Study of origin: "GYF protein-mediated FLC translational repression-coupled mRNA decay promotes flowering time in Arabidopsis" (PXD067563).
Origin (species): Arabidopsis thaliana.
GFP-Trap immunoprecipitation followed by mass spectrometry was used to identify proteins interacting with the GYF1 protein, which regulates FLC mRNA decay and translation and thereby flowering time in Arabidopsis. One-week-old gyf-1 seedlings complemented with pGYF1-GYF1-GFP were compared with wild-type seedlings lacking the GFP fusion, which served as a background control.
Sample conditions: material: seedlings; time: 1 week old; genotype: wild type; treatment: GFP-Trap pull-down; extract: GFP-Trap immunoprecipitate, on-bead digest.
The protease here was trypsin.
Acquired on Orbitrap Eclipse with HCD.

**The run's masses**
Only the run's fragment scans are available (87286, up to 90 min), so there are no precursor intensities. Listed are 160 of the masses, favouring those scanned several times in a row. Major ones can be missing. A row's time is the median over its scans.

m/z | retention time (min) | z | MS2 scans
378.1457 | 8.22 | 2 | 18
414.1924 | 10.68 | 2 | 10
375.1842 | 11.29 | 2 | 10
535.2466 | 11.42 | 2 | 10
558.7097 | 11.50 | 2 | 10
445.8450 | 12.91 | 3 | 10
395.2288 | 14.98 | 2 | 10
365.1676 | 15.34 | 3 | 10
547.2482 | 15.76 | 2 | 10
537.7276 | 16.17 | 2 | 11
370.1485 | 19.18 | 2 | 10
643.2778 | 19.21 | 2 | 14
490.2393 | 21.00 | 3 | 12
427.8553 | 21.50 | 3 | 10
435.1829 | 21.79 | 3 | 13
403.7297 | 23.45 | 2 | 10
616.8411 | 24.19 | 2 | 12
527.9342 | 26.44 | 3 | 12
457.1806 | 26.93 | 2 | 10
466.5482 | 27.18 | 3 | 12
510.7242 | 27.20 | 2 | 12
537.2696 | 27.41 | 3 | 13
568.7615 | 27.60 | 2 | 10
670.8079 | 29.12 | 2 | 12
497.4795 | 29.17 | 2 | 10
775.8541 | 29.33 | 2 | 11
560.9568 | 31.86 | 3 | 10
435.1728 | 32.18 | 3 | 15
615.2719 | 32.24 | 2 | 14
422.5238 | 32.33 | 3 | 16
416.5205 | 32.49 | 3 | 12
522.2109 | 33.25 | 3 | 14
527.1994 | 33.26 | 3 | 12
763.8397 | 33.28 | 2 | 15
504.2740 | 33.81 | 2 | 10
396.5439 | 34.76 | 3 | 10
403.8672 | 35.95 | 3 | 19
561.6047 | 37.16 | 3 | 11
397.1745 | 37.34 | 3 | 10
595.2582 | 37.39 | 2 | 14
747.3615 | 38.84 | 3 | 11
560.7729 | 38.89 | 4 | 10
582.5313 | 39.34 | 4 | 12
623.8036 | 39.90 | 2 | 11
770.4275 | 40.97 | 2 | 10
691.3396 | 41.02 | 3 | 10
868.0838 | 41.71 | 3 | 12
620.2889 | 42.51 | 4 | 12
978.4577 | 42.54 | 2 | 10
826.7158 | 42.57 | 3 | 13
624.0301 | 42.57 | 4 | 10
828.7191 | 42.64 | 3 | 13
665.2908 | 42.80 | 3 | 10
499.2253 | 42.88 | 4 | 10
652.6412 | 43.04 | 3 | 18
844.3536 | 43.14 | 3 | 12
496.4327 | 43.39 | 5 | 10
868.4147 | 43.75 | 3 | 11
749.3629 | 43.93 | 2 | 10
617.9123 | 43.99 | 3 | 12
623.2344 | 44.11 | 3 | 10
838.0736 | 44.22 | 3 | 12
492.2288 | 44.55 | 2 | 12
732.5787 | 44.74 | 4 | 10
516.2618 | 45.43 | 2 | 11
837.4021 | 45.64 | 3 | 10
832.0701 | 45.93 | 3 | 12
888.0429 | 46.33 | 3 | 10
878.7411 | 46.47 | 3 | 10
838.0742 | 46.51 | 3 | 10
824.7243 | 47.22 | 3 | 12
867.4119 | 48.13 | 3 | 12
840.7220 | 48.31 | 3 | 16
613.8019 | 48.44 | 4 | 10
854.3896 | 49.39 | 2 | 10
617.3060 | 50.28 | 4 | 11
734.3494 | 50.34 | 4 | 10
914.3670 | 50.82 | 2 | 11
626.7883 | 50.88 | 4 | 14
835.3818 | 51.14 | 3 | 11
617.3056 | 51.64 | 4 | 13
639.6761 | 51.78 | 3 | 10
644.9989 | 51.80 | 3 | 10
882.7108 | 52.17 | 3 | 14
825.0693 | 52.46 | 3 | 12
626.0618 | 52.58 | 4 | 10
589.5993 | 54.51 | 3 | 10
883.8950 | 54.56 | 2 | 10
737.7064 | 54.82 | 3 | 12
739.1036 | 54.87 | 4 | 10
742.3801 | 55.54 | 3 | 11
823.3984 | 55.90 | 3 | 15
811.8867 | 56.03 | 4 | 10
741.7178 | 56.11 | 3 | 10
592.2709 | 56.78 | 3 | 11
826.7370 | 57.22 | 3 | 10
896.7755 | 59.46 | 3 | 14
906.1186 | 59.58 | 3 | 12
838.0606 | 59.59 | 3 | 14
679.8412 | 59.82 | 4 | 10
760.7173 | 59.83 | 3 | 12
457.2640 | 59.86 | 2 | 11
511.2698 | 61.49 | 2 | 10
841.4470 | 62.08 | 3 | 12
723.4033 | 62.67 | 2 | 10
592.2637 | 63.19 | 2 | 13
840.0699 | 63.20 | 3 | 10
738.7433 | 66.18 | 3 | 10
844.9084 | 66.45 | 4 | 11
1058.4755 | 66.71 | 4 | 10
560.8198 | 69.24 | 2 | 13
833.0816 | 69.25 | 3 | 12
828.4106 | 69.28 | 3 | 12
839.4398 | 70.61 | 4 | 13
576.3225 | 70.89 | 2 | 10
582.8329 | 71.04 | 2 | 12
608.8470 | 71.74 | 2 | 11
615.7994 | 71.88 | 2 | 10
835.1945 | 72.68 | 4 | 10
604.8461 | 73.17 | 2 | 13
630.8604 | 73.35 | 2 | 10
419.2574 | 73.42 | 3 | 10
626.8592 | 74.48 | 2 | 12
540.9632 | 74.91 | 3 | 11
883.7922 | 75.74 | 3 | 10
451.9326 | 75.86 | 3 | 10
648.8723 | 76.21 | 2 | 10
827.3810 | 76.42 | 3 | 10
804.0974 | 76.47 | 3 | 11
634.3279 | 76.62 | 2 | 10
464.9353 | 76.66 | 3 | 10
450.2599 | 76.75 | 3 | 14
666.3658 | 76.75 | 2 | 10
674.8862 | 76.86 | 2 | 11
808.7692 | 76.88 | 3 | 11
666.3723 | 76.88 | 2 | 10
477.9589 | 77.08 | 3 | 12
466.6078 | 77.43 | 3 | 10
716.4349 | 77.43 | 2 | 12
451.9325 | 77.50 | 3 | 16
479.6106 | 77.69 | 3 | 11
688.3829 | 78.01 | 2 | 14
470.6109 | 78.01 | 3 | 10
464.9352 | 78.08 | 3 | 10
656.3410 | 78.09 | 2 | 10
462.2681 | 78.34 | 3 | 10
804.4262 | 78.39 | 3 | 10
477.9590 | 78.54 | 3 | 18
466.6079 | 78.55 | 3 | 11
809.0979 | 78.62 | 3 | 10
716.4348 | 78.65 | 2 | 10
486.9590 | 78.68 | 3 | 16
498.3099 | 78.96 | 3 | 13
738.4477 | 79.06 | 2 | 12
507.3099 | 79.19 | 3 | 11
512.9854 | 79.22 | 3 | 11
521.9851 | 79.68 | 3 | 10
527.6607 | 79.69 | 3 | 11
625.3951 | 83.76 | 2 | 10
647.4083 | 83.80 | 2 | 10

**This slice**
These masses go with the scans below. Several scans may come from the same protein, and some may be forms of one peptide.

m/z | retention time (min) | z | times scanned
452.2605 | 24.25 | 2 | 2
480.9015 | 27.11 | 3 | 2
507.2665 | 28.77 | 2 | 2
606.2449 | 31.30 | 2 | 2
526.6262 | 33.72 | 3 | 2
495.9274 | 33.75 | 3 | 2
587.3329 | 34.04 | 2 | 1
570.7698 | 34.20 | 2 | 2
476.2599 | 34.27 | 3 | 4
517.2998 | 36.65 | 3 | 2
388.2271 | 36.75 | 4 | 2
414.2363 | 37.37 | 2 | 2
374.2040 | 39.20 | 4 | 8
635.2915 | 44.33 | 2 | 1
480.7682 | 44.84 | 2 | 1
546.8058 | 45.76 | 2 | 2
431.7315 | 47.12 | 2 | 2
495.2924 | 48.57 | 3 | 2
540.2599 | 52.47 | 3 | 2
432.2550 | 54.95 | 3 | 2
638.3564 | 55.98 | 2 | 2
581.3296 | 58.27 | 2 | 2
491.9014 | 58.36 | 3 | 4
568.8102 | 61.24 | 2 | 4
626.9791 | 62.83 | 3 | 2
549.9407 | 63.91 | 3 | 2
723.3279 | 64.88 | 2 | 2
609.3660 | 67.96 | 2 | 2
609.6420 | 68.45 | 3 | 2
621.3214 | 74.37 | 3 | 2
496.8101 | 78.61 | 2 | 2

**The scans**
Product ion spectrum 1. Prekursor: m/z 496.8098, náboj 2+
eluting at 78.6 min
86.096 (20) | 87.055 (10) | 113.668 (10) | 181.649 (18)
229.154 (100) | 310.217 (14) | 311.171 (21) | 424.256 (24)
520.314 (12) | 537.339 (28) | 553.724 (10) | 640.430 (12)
Peaks accounted for: 229.15 = y2, 311.17 = b3, 424.26 = b4, 537.34 = b5, 520.31 = b5-NH3, 87.06 = a1, 86.10 = imm(L/I)
Candidate: NPVLLLNPL
Posterior probability: 0.99
Source protein: ATP sulfurylase 4, chloroplastic (APS4, Q9S7D8)

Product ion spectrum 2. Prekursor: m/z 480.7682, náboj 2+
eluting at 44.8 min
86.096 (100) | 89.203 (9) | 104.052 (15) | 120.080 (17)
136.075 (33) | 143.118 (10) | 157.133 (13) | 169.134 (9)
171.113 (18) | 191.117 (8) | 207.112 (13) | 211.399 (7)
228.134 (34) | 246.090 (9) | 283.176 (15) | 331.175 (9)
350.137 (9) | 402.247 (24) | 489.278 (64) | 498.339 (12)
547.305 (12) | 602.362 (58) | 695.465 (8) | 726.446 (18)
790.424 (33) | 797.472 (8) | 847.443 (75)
Peaks accounted for: 402.25 = y4, 489.28 = y5, 602.36 = y6, 790.42 = y8, 847.44 = y9, 171.11 = b2, 228.13 = b3, 143.12 = a2, 246.09 = internal-GGM, 86.10 = imm(L/I), 104.05 = imm(M)
Candidate: LGGMLSGLGR
Posterior probability: 0.99
Source protein: Phospholipase D gamma 1 (PLDGAMMA1, Q9T053)

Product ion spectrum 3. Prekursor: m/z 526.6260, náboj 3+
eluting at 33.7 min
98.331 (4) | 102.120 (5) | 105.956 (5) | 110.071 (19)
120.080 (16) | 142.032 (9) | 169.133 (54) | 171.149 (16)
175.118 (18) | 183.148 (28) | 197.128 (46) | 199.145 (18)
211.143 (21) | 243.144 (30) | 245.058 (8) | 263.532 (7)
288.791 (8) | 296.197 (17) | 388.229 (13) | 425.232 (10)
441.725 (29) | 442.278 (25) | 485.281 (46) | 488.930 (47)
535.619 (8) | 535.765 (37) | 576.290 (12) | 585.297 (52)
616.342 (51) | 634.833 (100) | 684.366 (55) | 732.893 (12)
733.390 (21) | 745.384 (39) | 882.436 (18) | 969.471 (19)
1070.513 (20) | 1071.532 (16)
Peaks accounted for: 175.12 = y1, 442.28 = y4, 616.34 = y6, 745.38 = y7, 882.44 = y8, 441.73 = y8 2+, 969.47 = y9, 1070.51 = y10, 535.77 = y10 2+, 585.30 = y11 2+, 634.83 = y12 2+, 684.37 = y13 2+, 732.89 = y14 2+, 488.93 = y14 3+, 211.14 = b2, 576.29 = y11-H2O 2+, 183.15 = a2, 169.13 = internal-PV-CO, 171.15 = internal-VV-CO, 197.13 = internal-PV, 199.15 = internal-VV, 296.20 = internal-PVV, 110.07 = imm(H), 733.39 = y14 2+ iso1
Candidate: LPVVVTSHESSPVAR
Posterior probability: 0.99
Source protein: Serine/threonine protein phosphatase 2A 55 kDa regulatory subunit B alpha isoform (PP2AB1, Q38821)

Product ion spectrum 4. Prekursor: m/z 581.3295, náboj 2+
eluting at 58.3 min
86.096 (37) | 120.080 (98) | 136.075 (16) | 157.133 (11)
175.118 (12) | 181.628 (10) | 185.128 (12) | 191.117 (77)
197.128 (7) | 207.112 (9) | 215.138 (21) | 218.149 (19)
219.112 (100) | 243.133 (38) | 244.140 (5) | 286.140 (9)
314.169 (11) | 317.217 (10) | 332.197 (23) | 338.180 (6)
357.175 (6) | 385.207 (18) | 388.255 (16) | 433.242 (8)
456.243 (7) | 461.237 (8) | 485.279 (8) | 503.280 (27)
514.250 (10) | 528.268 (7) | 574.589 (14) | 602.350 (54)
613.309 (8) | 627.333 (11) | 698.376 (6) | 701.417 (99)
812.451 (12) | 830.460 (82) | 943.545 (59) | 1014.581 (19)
Peaks accounted for: 218.15 = y2, 317.22 = y3, 388.26 = y4, 503.28 = y5, 602.35 = y6, 701.42 = y7, 830.46 = y8, 943.55 = y9, 1014.58 = y10, 219.11 = b2, 332.20 = b3, 461.24 = b4, 812.45 = y8-H2O, 191.12 = a2, 433.24 = a4, 157.13 = internal-AL-CO, 185.13 = internal-AL, 215.14 = internal-LE-CO, 243.13 = internal-LE, 286.14 = internal-VDA, 314.17 = internal-ALE, 357.18 = internal-DAVA, 385.21 = internal-VVDA, 86.10 = imm(L/I), 120.08 = imm(F)
Candidate: FALEVVDAVAK
Posterior probability: 0.99
Source protein: 12-oxophytodienoate reductase 2 (OPR2, Q8GYB8)

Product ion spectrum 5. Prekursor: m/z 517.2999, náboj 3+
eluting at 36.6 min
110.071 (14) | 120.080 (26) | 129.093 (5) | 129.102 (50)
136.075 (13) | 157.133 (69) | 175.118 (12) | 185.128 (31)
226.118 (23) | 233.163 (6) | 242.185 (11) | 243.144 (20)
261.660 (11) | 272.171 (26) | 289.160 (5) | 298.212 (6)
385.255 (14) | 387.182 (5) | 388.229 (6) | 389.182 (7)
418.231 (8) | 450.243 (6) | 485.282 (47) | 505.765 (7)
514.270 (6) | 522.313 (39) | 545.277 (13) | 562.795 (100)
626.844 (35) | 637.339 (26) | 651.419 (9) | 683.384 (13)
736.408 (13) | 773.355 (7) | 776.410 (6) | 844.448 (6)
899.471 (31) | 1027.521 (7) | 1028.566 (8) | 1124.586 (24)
Peaks accounted for: 175.12 = y1, 272.17 = y2, 385.26 = y3, 522.31 = y4, 261.66 = y4 2+, 637.34 = y5, 736.41 = y6, 899.47 = y7, 450.24 = y7 2+, 1027.52 = y8, 514.27 = y8 2+, 1124.59 = y9, 562.80 = y9 2+, 626.84 = y10 2+, 418.23 = y10 3+, 683.38 = y11 2+, 185.13 = b2, 298.21 = b3, 651.42 = b6, 1028.57 = b9, 157.13 = a2, 226.12 = internal-PQ, 242.19 = internal-IK, 389.18 = internal-PQY, 110.07 = imm(H), 136.08 = imm(Y)
Candidate: AIIKPQYVDHIPR
Posterior probability: 0.99
Source protein: ABC transporter E family member 2 (ABCE2, Q8LPJ4)

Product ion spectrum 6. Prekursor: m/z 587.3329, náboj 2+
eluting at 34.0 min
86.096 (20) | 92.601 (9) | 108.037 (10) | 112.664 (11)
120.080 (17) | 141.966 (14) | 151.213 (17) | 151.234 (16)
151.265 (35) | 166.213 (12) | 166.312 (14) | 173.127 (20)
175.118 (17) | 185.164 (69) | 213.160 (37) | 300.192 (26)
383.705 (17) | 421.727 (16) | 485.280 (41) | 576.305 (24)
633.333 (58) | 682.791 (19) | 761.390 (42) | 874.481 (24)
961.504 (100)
Peaks accounted for: 175.12 = y1, 576.31 = y5, 633.33 = y6, 761.39 = y7, 874.48 = y8, 961.50 = y9, 213.16 = b2, 300.19 = b3, 185.16 = a2, 86.10 = imm(L/I)
Candidate: VLSLQGNSSIR
Posterior probability: 0.99
Source protein: F-box protein At3g03040 (At3g03040, Q9LDJ9)

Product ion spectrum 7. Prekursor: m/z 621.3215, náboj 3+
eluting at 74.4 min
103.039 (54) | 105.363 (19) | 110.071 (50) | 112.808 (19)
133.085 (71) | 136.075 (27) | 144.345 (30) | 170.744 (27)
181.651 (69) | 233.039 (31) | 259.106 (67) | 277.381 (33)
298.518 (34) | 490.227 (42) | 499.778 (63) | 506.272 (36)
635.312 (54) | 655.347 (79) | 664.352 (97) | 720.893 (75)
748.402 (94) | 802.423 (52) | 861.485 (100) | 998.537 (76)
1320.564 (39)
Peaks accounted for: 506.27 = y4, 635.31 = y5, 748.40 = y6, 861.49 = y7, 998.54 = y8, 499.78 = y8 2+, 664.35 = y11 2+, 720.89 = y12 2+, 802.42 = y13 2+, 259.11 = b3, 655.35 = y11-H2O 2+, 110.07 = imm(H), 136.08 = imm(Y)
Candidate: SGNYIESLHLLETMVR
Posterior probability: 0.99
Source protein: Pentatricopeptide repeat-containing protein At3g04760, chloroplastic (At3g04760, Q9SR00)

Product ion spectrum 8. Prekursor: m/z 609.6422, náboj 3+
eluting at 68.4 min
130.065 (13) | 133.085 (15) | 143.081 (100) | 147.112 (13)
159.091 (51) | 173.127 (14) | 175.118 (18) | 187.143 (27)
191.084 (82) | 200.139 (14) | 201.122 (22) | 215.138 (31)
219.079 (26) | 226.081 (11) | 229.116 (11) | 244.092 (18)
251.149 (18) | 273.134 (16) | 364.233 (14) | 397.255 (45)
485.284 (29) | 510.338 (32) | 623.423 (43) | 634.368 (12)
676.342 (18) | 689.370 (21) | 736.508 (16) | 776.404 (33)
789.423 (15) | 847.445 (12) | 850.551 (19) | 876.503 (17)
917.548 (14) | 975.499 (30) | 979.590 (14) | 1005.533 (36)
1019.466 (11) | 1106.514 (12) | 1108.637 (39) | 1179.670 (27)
Peaks accounted for: 147.11 = y1, 397.26 = y3, 510.34 = y4, 623.42 = y5, 736.51 = y6, 850.55 = y7, 979.59 = y8, 1108.64 = y9, 1179.67 = y10, 219.08 = b2, 191.08 = a2, 226.08 = internal-EN-H2O, 244.09 = internal-EN, 251.15 = internal-IH, 364.23 = internal-LIH, 159.09 = imm(W)
Candidate: SMENWAEENLLIHLK
Posterior probability: 0.99
Source protein: Stearoyl-[acyl-carrier-protein] 9-desaturase 7, chloroplastic (FAB2, O22832)

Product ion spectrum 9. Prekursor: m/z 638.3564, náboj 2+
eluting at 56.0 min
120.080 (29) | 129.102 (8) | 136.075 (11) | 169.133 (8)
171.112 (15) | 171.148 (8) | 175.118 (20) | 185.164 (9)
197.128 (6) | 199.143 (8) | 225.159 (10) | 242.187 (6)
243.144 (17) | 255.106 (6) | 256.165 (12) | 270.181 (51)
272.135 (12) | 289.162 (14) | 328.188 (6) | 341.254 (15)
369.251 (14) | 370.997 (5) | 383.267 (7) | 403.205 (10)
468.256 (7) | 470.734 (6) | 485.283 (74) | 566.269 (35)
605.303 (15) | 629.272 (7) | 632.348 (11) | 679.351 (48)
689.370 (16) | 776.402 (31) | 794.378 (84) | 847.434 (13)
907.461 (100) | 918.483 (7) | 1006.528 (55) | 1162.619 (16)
Peaks accounted for: 175.12 = y1, 289.16 = y2, 403.21 = y3, 566.27 = y4, 679.35 = y5, 794.38 = y6, 907.46 = y7, 1006.53 = y8, 1162.62 = y10, 171.11 = b2, 270.18 = b3, 369.25 = b4, 272.14 = y2-NH3, 242.19 = a3, 341.25 = a4, 171.15 = internal-VV-CO, 199.14 = internal-VV, 256.17 = internal-GVV, 328.19 = internal-VLD, 136.08 = imm(Y)
Candidate: LGVVLDIYNNR
Posterior probability: 0.99
Source protein: Glutathione S-transferase F12 (GSTF12, Q9FE46)

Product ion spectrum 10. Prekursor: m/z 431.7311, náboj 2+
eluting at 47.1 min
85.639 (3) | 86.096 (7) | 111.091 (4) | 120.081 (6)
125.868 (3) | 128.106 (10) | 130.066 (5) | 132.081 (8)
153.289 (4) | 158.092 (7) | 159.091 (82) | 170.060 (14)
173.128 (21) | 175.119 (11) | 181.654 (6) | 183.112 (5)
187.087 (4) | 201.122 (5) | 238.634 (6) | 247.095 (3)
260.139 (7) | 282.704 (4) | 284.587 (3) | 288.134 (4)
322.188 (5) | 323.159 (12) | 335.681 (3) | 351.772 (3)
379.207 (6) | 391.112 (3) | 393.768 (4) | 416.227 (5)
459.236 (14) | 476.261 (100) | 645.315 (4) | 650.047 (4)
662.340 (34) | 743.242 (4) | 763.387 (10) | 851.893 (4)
Peaks accounted for: 175.12 = y1, 322.19 = y2, 379.21 = y3, 476.26 = y4, 238.63 = y4 2+, 662.34 = y5, 763.39 = y6, 201.12 = b2, 158.09 = y1-NH3, 459.24 = y4-NH3, 645.32 = y5-NH3, 323.16 = y5-NH3 2+, 183.11 = b2-H2O, 173.13 = a2, 260.14 = internal-TW-CO, 288.13 = internal-TW, 120.08 = imm(F), 159.09 = imm(W)
Candidate: VTWPGFR
Posterior probability: 0.99
Source protein: Probable pectinesterase/pectinesterase inhibitor 39 (PME39, O81415) (or a close relative)

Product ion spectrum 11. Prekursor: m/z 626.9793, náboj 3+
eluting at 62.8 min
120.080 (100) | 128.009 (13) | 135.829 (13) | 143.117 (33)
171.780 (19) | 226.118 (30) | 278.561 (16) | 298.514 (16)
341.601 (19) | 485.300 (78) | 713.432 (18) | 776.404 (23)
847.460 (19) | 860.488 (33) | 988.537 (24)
Peaks accounted for: 485.30 = y4, 713.43 = y6, 860.49 = y7, 988.54 = y8, 143.12 = a2, 226.12 = internal-PQ, 120.08 = imm(F)
Candidate: AVGEDGNTFQFEVPQIK
Posterior probability: 0.90
Source protein: Selenium-binding protein 1 (SBP1, O23264)

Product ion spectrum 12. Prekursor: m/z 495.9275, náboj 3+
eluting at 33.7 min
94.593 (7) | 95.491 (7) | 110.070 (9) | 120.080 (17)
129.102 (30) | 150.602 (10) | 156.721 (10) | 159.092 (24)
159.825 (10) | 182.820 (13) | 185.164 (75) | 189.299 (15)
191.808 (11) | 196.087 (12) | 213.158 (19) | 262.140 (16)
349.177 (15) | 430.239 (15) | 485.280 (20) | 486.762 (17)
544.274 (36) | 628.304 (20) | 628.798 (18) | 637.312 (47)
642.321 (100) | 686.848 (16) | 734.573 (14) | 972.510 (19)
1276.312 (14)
Peaks accounted for: 430.24 = y4, 642.32 = y6, 972.51 = y9, 486.76 = y9 2+, 544.27 = y10 2+, 637.31 = y11 2+, 686.85 = y12 2+, 213.16 = b2, 628.30 = y11-H2O 2+, 628.80 = y11-NH3 2+, 185.16 = a2, 159.09 = imm(W)
Candidate: LVWDTTKPDGTPR
Posterior probability: 0.99
Source protein: Putative GDP-L-fucose synthase 2 (GER2, Q9LMU0)

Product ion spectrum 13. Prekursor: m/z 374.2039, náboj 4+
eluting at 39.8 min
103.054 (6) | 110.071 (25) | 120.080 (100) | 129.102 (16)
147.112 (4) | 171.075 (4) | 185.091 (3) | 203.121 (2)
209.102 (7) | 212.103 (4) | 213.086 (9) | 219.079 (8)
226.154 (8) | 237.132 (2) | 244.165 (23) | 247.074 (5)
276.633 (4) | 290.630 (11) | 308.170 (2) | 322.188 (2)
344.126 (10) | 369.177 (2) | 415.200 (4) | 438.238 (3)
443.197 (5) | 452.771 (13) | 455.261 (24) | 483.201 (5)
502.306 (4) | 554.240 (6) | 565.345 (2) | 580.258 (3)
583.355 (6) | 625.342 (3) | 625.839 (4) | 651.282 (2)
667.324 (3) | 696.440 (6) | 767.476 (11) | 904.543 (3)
Peaks accounted for: 147.11 = y1, 244.17 = y2, 455.26 = y4, 583.36 = y5, 696.44 = y6, 767.48 = y7, 904.54 = y8, 452.77 = y8 2+, 502.31 = y9 2+, 625.34 = y11 2+, 129.10 = y1-H2O, 226.15 = y2-H2O, 438.24 = y4-NH3, 185.09 = internal-PD-CO, 209.10 = internal-HA, 212.10 = internal-PN, 213.09 = internal-PD, 219.08 = internal-DM-CO, 237.13 = internal-VH, 247.07 = internal-DM, 308.17 = internal-VHA, 322.19 = internal-HAL, 344.13 = internal-PDM, 443.20 = internal-PDMV, 483.20 = internal-DMVH, 580.26 = internal-PDMVH, 110.07 = imm(H), 120.08 = imm(F), 625.84 = y11 2+ iso1
Candidate: FPDMVHALKPNPK
Posterior probability: 0.99
Source protein: Catalase-2 (CAT2, P25819) (or a close relative)

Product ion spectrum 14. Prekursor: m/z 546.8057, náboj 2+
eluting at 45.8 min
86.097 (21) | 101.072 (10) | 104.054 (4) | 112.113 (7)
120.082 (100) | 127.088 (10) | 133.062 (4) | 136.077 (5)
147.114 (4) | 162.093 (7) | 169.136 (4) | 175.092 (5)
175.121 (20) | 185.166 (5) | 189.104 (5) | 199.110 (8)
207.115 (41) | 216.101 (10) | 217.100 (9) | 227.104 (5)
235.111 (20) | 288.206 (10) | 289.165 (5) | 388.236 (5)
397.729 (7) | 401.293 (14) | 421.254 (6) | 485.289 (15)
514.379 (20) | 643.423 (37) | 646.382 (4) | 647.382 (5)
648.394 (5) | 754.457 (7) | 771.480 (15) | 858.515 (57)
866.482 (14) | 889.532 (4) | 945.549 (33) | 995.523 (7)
Peaks accounted for: 175.12 = y1, 288.21 = y2, 771.48 = y7, 858.52 = y8, 945.55 = y9, 235.11 = b2, 754.46 = y7-NH3, 217.10 = b2-H2O, 207.12 = a2, 86.10 = imm(L/I), 120.08 = imm(F)
Candidate: FSSSSLVPIR
Posterior probability: 0.98
Source protein: Thioredoxin domain-containing protein (AN1_LOCUS4797, A0A654EKF4)

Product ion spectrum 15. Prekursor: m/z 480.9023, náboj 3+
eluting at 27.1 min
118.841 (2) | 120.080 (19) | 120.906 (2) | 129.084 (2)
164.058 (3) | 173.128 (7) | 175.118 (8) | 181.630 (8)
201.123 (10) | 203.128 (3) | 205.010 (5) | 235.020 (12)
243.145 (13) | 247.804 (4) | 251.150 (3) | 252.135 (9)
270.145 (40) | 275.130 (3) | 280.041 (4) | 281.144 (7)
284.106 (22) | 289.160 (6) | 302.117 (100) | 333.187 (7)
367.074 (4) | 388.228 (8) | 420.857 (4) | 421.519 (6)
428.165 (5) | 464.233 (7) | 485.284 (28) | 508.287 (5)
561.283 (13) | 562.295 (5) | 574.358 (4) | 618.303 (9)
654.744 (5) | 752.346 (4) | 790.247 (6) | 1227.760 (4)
Peaks accounted for: 175.12 = y1, 333.19 = y3, 464.23 = y4, 561.28 = y5, 281.14 = y5 2+, 618.30 = y6, 251.15 = b2, 508.29 = b5
Candidate: IHSGLEDAGPMASR
Posterior probability: 0.99
Source protein: Putative transferase At4g12130, mitochondrial (At4g12130, Q8L733)

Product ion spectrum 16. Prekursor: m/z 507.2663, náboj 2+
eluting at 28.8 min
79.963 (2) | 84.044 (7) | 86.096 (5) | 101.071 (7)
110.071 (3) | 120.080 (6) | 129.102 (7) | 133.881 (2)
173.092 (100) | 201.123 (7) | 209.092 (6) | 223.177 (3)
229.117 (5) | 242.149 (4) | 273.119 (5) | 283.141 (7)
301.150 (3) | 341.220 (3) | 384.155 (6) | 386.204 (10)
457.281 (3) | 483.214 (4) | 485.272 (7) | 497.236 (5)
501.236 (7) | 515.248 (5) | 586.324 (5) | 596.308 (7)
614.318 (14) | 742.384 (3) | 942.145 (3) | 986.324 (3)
Peaks accounted for: nothing assigned
Candidate: not identified

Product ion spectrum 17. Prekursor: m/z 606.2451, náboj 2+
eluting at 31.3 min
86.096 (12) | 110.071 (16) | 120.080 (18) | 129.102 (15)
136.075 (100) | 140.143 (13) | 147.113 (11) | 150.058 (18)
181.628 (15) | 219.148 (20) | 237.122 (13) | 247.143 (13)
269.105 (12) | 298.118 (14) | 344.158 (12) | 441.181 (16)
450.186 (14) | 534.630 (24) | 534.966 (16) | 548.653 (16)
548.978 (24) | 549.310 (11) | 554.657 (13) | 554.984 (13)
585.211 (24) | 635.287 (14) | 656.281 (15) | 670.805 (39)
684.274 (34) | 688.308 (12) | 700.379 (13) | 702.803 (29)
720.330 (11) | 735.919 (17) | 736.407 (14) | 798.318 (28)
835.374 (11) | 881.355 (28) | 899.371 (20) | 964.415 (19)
Peaks accounted for: 150.06 = y1, 269.11 = b2, 585.21 = b6, 684.27 = b7, 798.32 = b8, 899.37 = b9, 450.19 = b9 2+, 881.36 = b9-H2O, 441.18 = b9-H2O 2+, 656.28 = a7, 110.07 = imm(H), 136.08 = imm(Y)
Candidate: HMDGSGVNTYM
Posterior probability: 0.99
Source protein: Catalase-2 (CAT2, P25819)

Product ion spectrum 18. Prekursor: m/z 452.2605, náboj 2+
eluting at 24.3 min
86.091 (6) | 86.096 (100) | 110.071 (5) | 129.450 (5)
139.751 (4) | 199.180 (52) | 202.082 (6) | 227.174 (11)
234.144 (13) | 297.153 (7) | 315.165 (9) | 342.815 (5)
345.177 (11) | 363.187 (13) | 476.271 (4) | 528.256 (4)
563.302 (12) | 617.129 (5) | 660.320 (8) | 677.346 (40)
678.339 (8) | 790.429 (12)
Peaks accounted for: 234.14 = y2, 363.19 = y3, 476.27 = y4, 563.30 = y5, 677.35 = y6, 790.43 = y7, 227.17 = b2, 345.18 = y3-H2O, 660.32 = y6-NH3, 199.18 = a2, 202.08 = internal-NS, 297.15 = internal-LNS-H2O, 315.17 = internal-LNS, 86.10 = imm(L/I)
Candidate: LLNSIESK
Posterior probability: 0.99
Source protein: Probable plastid-lipid-associated protein 13, chloroplastic (PAP13, Q8S9M1)

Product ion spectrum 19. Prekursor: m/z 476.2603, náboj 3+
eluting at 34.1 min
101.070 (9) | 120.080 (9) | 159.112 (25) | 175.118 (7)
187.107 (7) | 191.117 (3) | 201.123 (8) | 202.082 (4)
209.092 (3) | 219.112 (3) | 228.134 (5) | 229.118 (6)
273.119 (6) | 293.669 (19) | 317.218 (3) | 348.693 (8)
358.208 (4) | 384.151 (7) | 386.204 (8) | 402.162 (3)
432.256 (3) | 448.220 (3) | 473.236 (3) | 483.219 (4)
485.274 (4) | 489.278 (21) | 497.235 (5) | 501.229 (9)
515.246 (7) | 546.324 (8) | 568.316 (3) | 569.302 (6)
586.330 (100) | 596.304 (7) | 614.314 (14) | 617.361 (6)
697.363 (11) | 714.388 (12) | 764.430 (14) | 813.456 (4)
Peaks accounted for: nothing assigned
Candidate: not identified

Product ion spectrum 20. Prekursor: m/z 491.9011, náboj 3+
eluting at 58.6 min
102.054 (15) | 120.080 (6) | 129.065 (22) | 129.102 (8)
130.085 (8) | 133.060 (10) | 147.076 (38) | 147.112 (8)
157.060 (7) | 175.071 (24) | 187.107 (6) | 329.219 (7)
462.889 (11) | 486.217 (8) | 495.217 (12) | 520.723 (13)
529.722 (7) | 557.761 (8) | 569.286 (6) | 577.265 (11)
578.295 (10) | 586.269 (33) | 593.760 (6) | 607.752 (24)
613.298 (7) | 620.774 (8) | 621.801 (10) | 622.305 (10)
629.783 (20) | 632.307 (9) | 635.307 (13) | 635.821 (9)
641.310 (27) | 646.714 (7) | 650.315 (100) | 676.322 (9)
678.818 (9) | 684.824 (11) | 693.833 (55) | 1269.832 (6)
Peaks accounted for: nothing assigned
Candidate: no confident match

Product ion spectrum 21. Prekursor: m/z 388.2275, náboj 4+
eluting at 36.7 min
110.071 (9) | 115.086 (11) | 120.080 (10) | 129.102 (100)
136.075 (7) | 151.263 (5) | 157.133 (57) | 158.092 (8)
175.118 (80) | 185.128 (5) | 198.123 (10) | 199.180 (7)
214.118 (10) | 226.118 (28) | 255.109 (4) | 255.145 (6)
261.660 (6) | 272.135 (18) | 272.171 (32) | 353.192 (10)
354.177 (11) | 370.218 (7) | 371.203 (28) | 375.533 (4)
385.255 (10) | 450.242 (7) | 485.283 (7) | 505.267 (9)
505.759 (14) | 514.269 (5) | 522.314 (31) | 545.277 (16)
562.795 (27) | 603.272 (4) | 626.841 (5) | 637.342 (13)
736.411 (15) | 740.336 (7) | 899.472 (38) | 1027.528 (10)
The same neutral mass as scan 5, in a different charge state and at about the same time. The peaks in common include scan 5's y5, y6, y7, y7 2+, y8, y8 2+, y9 2+ and y10 2+.
Peaks accounted for: 175.12 = y1, 272.17 = y2, 385.26 = y3, 522.31 = y4, 261.66 = y4 2+, 637.34 = y5, 736.41 = y6, 899.47 = y7, 450.24 = y7 2+, 1027.53 = y8, 514.27 = y8 2+, 562.80 = y9 2+, 375.53 = y9 3+, 626.84 = y10 2+, 185.13 = b2, 158.09 = y1-NH3, 255.15 = y2-NH3, 505.27 = y8-H2O 2+, 505.76 = y8-NH3 2+, 157.13 = a2, 198.12 = internal-PQ-CO, 226.12 = internal-PQ, 603.27 = internal-PQYVD, 740.34 = internal-PQYVDH, 110.07 = imm(H), 136.08 = imm(Y)
Candidate: AIIKPQYVDHIPR
Posterior probability: 0.99
Source protein: ABC transporter E family member 2 (ABCE2, Q8LPJ4)

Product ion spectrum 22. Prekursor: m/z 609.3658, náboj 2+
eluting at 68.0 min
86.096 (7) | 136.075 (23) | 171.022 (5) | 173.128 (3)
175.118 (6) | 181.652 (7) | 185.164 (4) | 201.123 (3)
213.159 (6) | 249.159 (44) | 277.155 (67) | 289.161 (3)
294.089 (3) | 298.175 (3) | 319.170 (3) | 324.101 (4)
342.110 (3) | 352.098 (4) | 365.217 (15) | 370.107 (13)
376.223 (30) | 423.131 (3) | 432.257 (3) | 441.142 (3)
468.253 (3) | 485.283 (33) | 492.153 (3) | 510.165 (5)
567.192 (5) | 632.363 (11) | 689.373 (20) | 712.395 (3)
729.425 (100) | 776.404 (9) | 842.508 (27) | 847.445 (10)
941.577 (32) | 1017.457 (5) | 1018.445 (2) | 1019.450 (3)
Peaks accounted for: 175.12 = y1, 319.17 = y3, 432.26 = y4, 729.43 = y7, 365.22 = y7 2+, 842.51 = y8, 941.58 = y9, 277.16 = b2, 376.22 = b3, 712.40 = y7-NH3, 249.16 = a2, 173.13 = internal-SL-CO, 185.16 = internal-LV-CO, 201.12 = internal-SL, 213.16 = internal-LV, 298.18 = internal-LPS, 86.10 = imm(L/I), 136.08 = imm(Y)
Candidate: YLVLPSLISGR
Posterior probability: 0.99
Source protein: Selenium-binding protein 1 (SBP1, O23264)

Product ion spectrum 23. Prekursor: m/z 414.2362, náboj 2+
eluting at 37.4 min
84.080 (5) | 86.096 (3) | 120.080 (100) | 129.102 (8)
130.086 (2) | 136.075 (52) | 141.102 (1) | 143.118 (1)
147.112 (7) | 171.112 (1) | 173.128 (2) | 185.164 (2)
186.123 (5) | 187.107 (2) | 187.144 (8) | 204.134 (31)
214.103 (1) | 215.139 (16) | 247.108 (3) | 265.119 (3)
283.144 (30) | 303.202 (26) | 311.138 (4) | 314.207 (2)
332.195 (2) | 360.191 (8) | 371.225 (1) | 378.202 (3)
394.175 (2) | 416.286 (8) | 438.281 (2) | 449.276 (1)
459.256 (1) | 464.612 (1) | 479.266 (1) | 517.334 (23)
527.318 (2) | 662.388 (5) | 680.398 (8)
Peaks accounted for: 147.11 = y1, 204.13 = y2, 303.20 = y3, 416.29 = y4, 517.33 = y5, 680.40 = y6, 311.14 = b2, 129.10 = y1-H2O, 130.09 = y1-NH3, 186.12 = y2-H2O, 187.11 = y2-NH3, 662.39 = y6-H2O, 394.18 = b3-H2O, 283.14 = a2, 187.14 = internal-TL-CO, 215.14 = internal-TL, 247.11 = internal-YT-H2O, 265.12 = internal-YT, 314.21 = internal-TLV, 360.19 = internal-YTL-H2O, 371.23 = internal-TLVG, 378.20 = internal-YTL, 84.08 = imm(K-NH3), 86.10 = imm(L/I), 120.08 = imm(F), 136.08 = imm(Y)
Candidate: FYTLVGK
Posterior probability: 0.99
Source protein: ATP synthase protein MI25 (ATP4, Q04613)

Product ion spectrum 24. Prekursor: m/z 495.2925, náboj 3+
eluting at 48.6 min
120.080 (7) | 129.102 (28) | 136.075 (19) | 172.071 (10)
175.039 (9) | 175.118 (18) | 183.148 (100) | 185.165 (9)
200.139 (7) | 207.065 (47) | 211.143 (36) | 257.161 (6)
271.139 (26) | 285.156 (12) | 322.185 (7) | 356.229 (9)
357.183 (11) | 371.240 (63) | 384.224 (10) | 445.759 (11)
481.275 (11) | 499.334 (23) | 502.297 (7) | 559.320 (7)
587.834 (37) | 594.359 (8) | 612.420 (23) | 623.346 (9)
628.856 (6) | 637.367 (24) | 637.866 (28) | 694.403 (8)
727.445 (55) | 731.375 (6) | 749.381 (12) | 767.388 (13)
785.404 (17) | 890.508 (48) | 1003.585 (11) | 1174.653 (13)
Peaks accounted for: 175.12 = y1, 371.24 = y3, 499.33 = y4, 612.42 = y5, 727.45 = y6, 890.51 = y7, 445.76 = y7 2+, 1003.59 = y8, 502.30 = y8 2+, 559.32 = y9 2+, 1174.65 = y10, 587.83 = y10 2+, 637.37 = y11 2+, 211.14 = b2, 481.28 = b5, 594.36 = b6, 257.16 = y2-NH3, 628.86 = y11-NH3 2+, 183.15 = a2, 172.07 = internal-GN, 271.14 = internal-VGN, 285.16 = internal-GNL, 384.22 = internal-IVGN, 136.08 = imm(Y), 637.87 = y11 2+ iso1
Candidate: PIVGNLYDIKPVR
Posterior probability: 0.99
Source protein: Cytochrome P450 98A3 (CYP98A3, O22203)

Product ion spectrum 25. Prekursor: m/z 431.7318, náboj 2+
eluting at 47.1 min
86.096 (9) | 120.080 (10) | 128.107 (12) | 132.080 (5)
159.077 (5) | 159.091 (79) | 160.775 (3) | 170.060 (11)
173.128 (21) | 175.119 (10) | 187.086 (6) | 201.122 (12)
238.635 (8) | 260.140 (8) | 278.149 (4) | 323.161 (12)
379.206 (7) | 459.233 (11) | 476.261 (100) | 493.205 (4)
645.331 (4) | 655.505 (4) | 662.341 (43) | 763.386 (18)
Same precursor as scan 10 and at about the same time. Recurring here: that scan's b2, y1, y3, y4, y4 2+, y5 and y6.
Peaks accounted for: 175.12 = y1, 379.21 = y3, 476.26 = y4, 238.64 = y4 2+, 662.34 = y5, 763.39 = y6, 201.12 = b2, 459.23 = y4-NH3, 323.16 = y5-NH3 2+, 173.13 = a2, 120.08 = imm(F), 159.09 = imm(W)
Candidate: VTWPGFR
Posterior probability: 0.99
Source protein: Probable pectinesterase/pectinesterase inhibitor 39 (PME39, O81415) (or a close relative)

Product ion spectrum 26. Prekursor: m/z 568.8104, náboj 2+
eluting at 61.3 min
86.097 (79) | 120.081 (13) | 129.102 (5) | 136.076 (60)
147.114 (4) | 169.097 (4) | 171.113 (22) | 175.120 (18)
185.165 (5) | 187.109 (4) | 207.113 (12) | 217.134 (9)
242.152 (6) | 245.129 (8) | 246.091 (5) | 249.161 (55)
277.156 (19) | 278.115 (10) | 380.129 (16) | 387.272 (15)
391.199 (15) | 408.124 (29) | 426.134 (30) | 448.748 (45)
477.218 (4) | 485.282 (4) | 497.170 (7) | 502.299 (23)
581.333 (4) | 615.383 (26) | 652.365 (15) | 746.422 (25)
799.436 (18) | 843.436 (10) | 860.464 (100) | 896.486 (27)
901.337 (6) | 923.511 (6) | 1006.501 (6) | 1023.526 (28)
Peaks accounted for: 175.12 = y1, 387.27 = y3, 502.30 = y4, 615.38 = y5, 746.42 = y6, 860.46 = y7, 1023.53 = y8, 277.16 = b2, 391.20 = b3, 843.44 = y7-NH3, 1006.50 = y8-NH3, 249.16 = a2, 246.09 = internal-NM, 278.12 = internal-YN, 86.10 = imm(L/I), 136.08 = imm(Y)
Candidate: IYNMIDVLR
Posterior probability: 0.99
Source protein: 4-hydroxy-tetrahydrodipicolinate reductase 1, chloroplastic (DAPB1, O80574) (or a close relative)
Likely also present: LGAPFASSFLK (2+, m/z 569.32): 147.11 = y1, 171.11 = b2, 242.15 = b3, 581.33 = y5, 652.37 = y6, 799.44 = y7, 896.49 = y8

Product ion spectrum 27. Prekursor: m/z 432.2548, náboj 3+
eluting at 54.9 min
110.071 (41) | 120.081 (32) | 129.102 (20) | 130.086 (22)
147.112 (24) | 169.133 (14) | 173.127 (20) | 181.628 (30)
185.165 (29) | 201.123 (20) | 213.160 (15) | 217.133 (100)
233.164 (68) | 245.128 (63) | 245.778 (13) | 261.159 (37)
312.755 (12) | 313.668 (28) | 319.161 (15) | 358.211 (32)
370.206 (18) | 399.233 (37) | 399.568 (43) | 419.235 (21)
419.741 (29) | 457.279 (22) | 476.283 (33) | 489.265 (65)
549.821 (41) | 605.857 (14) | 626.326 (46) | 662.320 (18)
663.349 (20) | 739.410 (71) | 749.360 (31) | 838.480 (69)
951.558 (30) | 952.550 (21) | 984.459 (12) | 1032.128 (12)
Peaks accounted for: 147.11 = y1, 319.16 = y3, 489.27 = y5, 626.33 = y6, 313.67 = y6 2+, 739.41 = y7, 370.21 = y7 2+, 838.48 = y8, 419.74 = y8 2+, 951.56 = y9, 476.28 = y9 2+, 549.82 = y10 2+, 399.23 = y11 3+, 457.28 = b4, 129.10 = y1-H2O, 130.09 = y1-NH3, 169.13 = a2, 185.17 = internal-IV-CO, 213.16 = internal-IV, 217.13 = internal-PF-CO, 233.16 = internal-FI-CO, 245.13 = internal-PF, 261.16 = internal-FI, 358.21 = internal-PFI, 110.07 = imm(H), 120.08 = imm(F), 399.57 = y11 3+ iso1
Candidate: VPFIVLHGIGDK
Posterior probability: 0.99
Source protein: Palmitoyl-protein thioesterase 1 (At3g60340, Q93Y57)

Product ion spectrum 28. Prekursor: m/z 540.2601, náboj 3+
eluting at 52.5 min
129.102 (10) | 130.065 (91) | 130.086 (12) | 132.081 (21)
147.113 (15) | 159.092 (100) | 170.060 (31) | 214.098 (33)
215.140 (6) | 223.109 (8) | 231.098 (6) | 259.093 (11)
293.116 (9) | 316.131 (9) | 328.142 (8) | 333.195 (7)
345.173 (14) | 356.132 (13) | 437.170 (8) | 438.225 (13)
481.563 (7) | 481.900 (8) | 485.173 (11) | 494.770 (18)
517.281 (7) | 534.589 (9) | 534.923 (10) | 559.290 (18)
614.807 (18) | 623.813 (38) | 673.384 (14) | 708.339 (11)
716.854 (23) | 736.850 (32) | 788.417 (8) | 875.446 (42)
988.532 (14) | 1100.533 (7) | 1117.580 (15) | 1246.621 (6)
Peaks accounted for: 147.11 = y1, 333.20 = y2, 517.28 = y4, 673.38 = y5, 788.42 = y6, 875.45 = y7, 438.23 = y7 2+, 988.53 = y8, 494.77 = y8 2+, 1117.58 = y9, 559.29 = y9 2+, 1246.62 = y10, 623.81 = y10 2+, 716.85 = y11 2+, 736.85 = b11 2+, 129.10 = y1-H2O, 130.09 = y1-NH3, 614.81 = y10-H2O 2+, 708.34 = y11-NH3 2+, 345.17 = a2, 534.59 = precursor-NH3 3+, 231.10 = internal-EE-CO, 259.09 = internal-EE, 316.13 = internal-WE, 159.09 = imm(W), 534.92 = precursor-NH3 3+ iso1
Candidate: WWEEISDRPSWK
Posterior probability: 0.99
Source protein: Glutathione S-transferase F12 (GSTF12, Q9FE46)

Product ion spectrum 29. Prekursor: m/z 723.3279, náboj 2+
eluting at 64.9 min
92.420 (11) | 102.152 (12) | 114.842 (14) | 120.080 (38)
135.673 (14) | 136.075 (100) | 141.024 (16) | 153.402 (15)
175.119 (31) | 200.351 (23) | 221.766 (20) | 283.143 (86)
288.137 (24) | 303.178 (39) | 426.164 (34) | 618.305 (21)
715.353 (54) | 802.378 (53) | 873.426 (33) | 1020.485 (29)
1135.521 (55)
Peaks accounted for: 175.12 = y1, 303.18 = y2, 618.31 = y4, 715.35 = y5, 802.38 = y6, 873.43 = y7, 1020.49 = y8, 1135.52 = y9, 426.16 = b3, 283.14 = a2, 120.08 = imm(F), 136.08 = imm(Y)
Candidate: YFDFASPWEQR
Posterior probability: 0.99
Source protein: NADH dehydrogenase [ubiquinone] iron-sulfur protein 3 (NAD9, Q95748)

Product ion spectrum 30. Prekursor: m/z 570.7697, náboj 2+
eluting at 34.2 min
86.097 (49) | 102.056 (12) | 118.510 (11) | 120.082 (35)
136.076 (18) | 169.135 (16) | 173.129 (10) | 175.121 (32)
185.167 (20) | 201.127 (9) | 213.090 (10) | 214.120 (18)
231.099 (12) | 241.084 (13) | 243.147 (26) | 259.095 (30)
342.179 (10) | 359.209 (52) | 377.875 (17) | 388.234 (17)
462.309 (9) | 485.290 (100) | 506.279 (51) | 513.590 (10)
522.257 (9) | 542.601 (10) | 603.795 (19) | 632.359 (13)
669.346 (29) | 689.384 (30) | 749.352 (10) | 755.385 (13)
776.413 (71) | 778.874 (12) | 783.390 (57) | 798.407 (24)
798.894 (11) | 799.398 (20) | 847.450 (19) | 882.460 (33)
Peaks accounted for: 175.12 = y1, 359.21 = y3, 506.28 = y4, 669.35 = y5, 783.39 = y6, 882.46 = y7, 259.10 = b2, 342.18 = y3-NH3, 241.08 = b2-H2O, 102.06 = a1, 231.10 = a2, 120.08 = imm(F), 136.08 = imm(Y)
Candidate: EEVNYFPSR
Posterior probability: 0.99
Source protein: Catalase-2 (CAT2, P25819) (or a close relative)

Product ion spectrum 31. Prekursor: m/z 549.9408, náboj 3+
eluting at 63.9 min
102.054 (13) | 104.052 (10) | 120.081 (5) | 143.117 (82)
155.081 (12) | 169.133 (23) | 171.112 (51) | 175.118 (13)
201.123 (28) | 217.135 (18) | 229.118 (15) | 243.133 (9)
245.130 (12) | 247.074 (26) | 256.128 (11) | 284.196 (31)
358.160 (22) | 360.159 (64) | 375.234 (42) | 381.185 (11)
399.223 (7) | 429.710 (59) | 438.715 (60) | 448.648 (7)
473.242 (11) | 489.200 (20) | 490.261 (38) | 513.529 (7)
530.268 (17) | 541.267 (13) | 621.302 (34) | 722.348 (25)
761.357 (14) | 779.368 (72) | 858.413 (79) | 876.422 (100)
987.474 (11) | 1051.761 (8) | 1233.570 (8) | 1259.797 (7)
Peaks accounted for: 175.12 = y1, 375.23 = y3, 490.26 = y4, 621.30 = y5, 722.35 = y6, 779.37 = y7, 876.42 = y8, 438.72 = y8 2+, 1233.57 = y11, 171.11 = b2, 284.20 = b3, 530.27 = b5, 761.36 = y7-H2O, 381.19 = y7-H2O 2+, 858.41 = y8-H2O, 429.71 = y8-H2O 2+, 143.12 = a2, 155.08 = internal-PG, 201.12 = internal-SL, 217.14 = internal-LM-CO, 229.12 = internal-DL, 243.13 = internal-LE, 245.13 = internal-LM, 247.07 = internal-MD, 256.13 = internal-PGT, 358.16 = internal-DLE, 360.16 = internal-LMD, 473.24 = internal-LMDL, 489.20 = internal-MDLE, 102.05 = imm(E), 104.05 = imm(M)
Candidate: AVLMDLEPGTMDSLR
Posterior probability: 0.50
Could also be: AVLMDLEPGTMDSIR, probability 0.50
Leucine and isoleucine cannot be told apart here.
Source protein: Tubulin beta-3 chain (TUBB3, Q9ASR0) (or a close relative)

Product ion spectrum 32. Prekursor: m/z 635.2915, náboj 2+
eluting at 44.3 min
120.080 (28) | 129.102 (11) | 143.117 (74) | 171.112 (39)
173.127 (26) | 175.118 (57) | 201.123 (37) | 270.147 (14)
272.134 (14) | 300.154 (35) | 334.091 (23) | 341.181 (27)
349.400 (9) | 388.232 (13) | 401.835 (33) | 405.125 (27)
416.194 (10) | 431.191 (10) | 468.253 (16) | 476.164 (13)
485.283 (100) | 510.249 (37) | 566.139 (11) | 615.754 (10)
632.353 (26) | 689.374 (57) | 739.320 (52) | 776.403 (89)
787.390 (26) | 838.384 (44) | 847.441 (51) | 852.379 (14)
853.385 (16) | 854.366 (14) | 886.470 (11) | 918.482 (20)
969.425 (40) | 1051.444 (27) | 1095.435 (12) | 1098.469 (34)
Peaks accounted for: 175.12 = y1, 510.25 = y4, 739.32 = y6, 838.38 = y7, 969.43 = y8, 1098.47 = y9, 171.11 = b2, 300.15 = b3, 431.19 = b4, 143.12 = a2, 120.08 = imm(F)
Candidate: AVEMVNDGFMR via the M+1 peak
Posterior probability: 0.99
Source protein: Fatty alcohol:caffeoyl-CoA acyltransferase (FACT, Q9FFQ7)

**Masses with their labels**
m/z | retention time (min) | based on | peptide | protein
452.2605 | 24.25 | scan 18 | LLNSIESK | PAP13
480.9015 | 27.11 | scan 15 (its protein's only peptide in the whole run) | IHSGLEDAGPMASR | At4g12130 (rests on one peptide)
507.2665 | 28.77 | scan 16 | not assigned | -
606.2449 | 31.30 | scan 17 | HMDGSGVNTYM | CAT2
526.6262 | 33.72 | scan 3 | LPVVVTSHESSPVAR | PP2AB1
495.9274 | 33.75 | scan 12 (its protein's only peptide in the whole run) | LVWDTTKPDGTPR | GER2 (rests on one peptide)
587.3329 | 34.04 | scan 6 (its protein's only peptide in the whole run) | VLSLQGNSSIR | At3g03040 (rests on one peptide)
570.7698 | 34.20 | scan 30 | EEVNYFPSR | CAT2 (or a close relative)
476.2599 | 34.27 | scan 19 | not assigned | -
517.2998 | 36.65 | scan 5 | AIIKPQYVDHIPR | ABCE2
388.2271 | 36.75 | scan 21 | AIIKPQYVDHIPR | ABCE2
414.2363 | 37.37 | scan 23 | FYTLVGK | ATP4
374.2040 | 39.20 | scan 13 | FPDMVHALKPNPK | CAT2 (or a close relative)
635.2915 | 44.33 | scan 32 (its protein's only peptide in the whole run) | AVEMVNDGFMR via the M+1 peak | FACT (rests on one peptide)
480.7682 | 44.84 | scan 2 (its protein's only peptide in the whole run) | LGGMLSGLGR | PLDGAMMA1 (rests on one peptide)
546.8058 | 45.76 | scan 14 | FSSSSLVPIR | Thioredoxin domain-containing protein (A0A654EKF4)
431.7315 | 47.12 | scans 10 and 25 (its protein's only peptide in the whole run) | VTWPGFR | PME39 (or a close relative) (rests on one peptide)
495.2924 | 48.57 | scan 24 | PIVGNLYDIKPVR | CYP98A3
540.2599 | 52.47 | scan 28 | WWEEISDRPSWK | GSTF12
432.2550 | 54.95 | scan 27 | VPFIVLHGIGDK | Palmitoyl-protein thioesterase 1 (Q93Y57)
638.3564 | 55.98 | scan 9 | LGVVLDIYNNR | GSTF12
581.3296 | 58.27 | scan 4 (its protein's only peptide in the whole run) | FALEVVDAVAK | OPR2 (rests on one peptide)
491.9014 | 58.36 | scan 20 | not assigned | -
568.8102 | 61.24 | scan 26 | IYNMIDVLR | DAPB1 (or a close relative)
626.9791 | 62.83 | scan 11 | AVGEDGNTFQFEVPQIK | SBP1
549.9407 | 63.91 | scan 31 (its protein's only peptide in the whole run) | AVLMDLEPGTMDSLR (I or L uncertain) | TUBB3 (or a close relative) (rests on one peptide)
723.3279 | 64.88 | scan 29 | YFDFASPWEQR | NAD9
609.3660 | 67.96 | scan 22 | YLVLPSLISGR | SBP1
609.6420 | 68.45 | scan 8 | SMENWAEENLLIHLK | FAB2
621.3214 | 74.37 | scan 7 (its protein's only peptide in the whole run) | SGNYIESLHLLETMVR | At3g04760 (rests on one peptide)
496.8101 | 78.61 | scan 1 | NPVLLLNPL | APS4

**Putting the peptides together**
- Scans 9 and 28: 2 peptides of Glutathione S-transferase F12 (GSTF12, Q9FE46). These scans cover residues 140-150 and 195-206 of its 214 residues.
- Scans 11 and 22: 2 peptides of Selenium-binding protein 1 (SBP1, O23264). These scans cover residues 110-120 and 381-397 of its 490 residues.
- Scans 13, 17 and 30: 3 peptides of Catalase-2 (CAT2, P25819). These scans cover residues 151-163, 201-211 and 388-396 of its 492 residues. 2 of the peptides could also come from a close relative.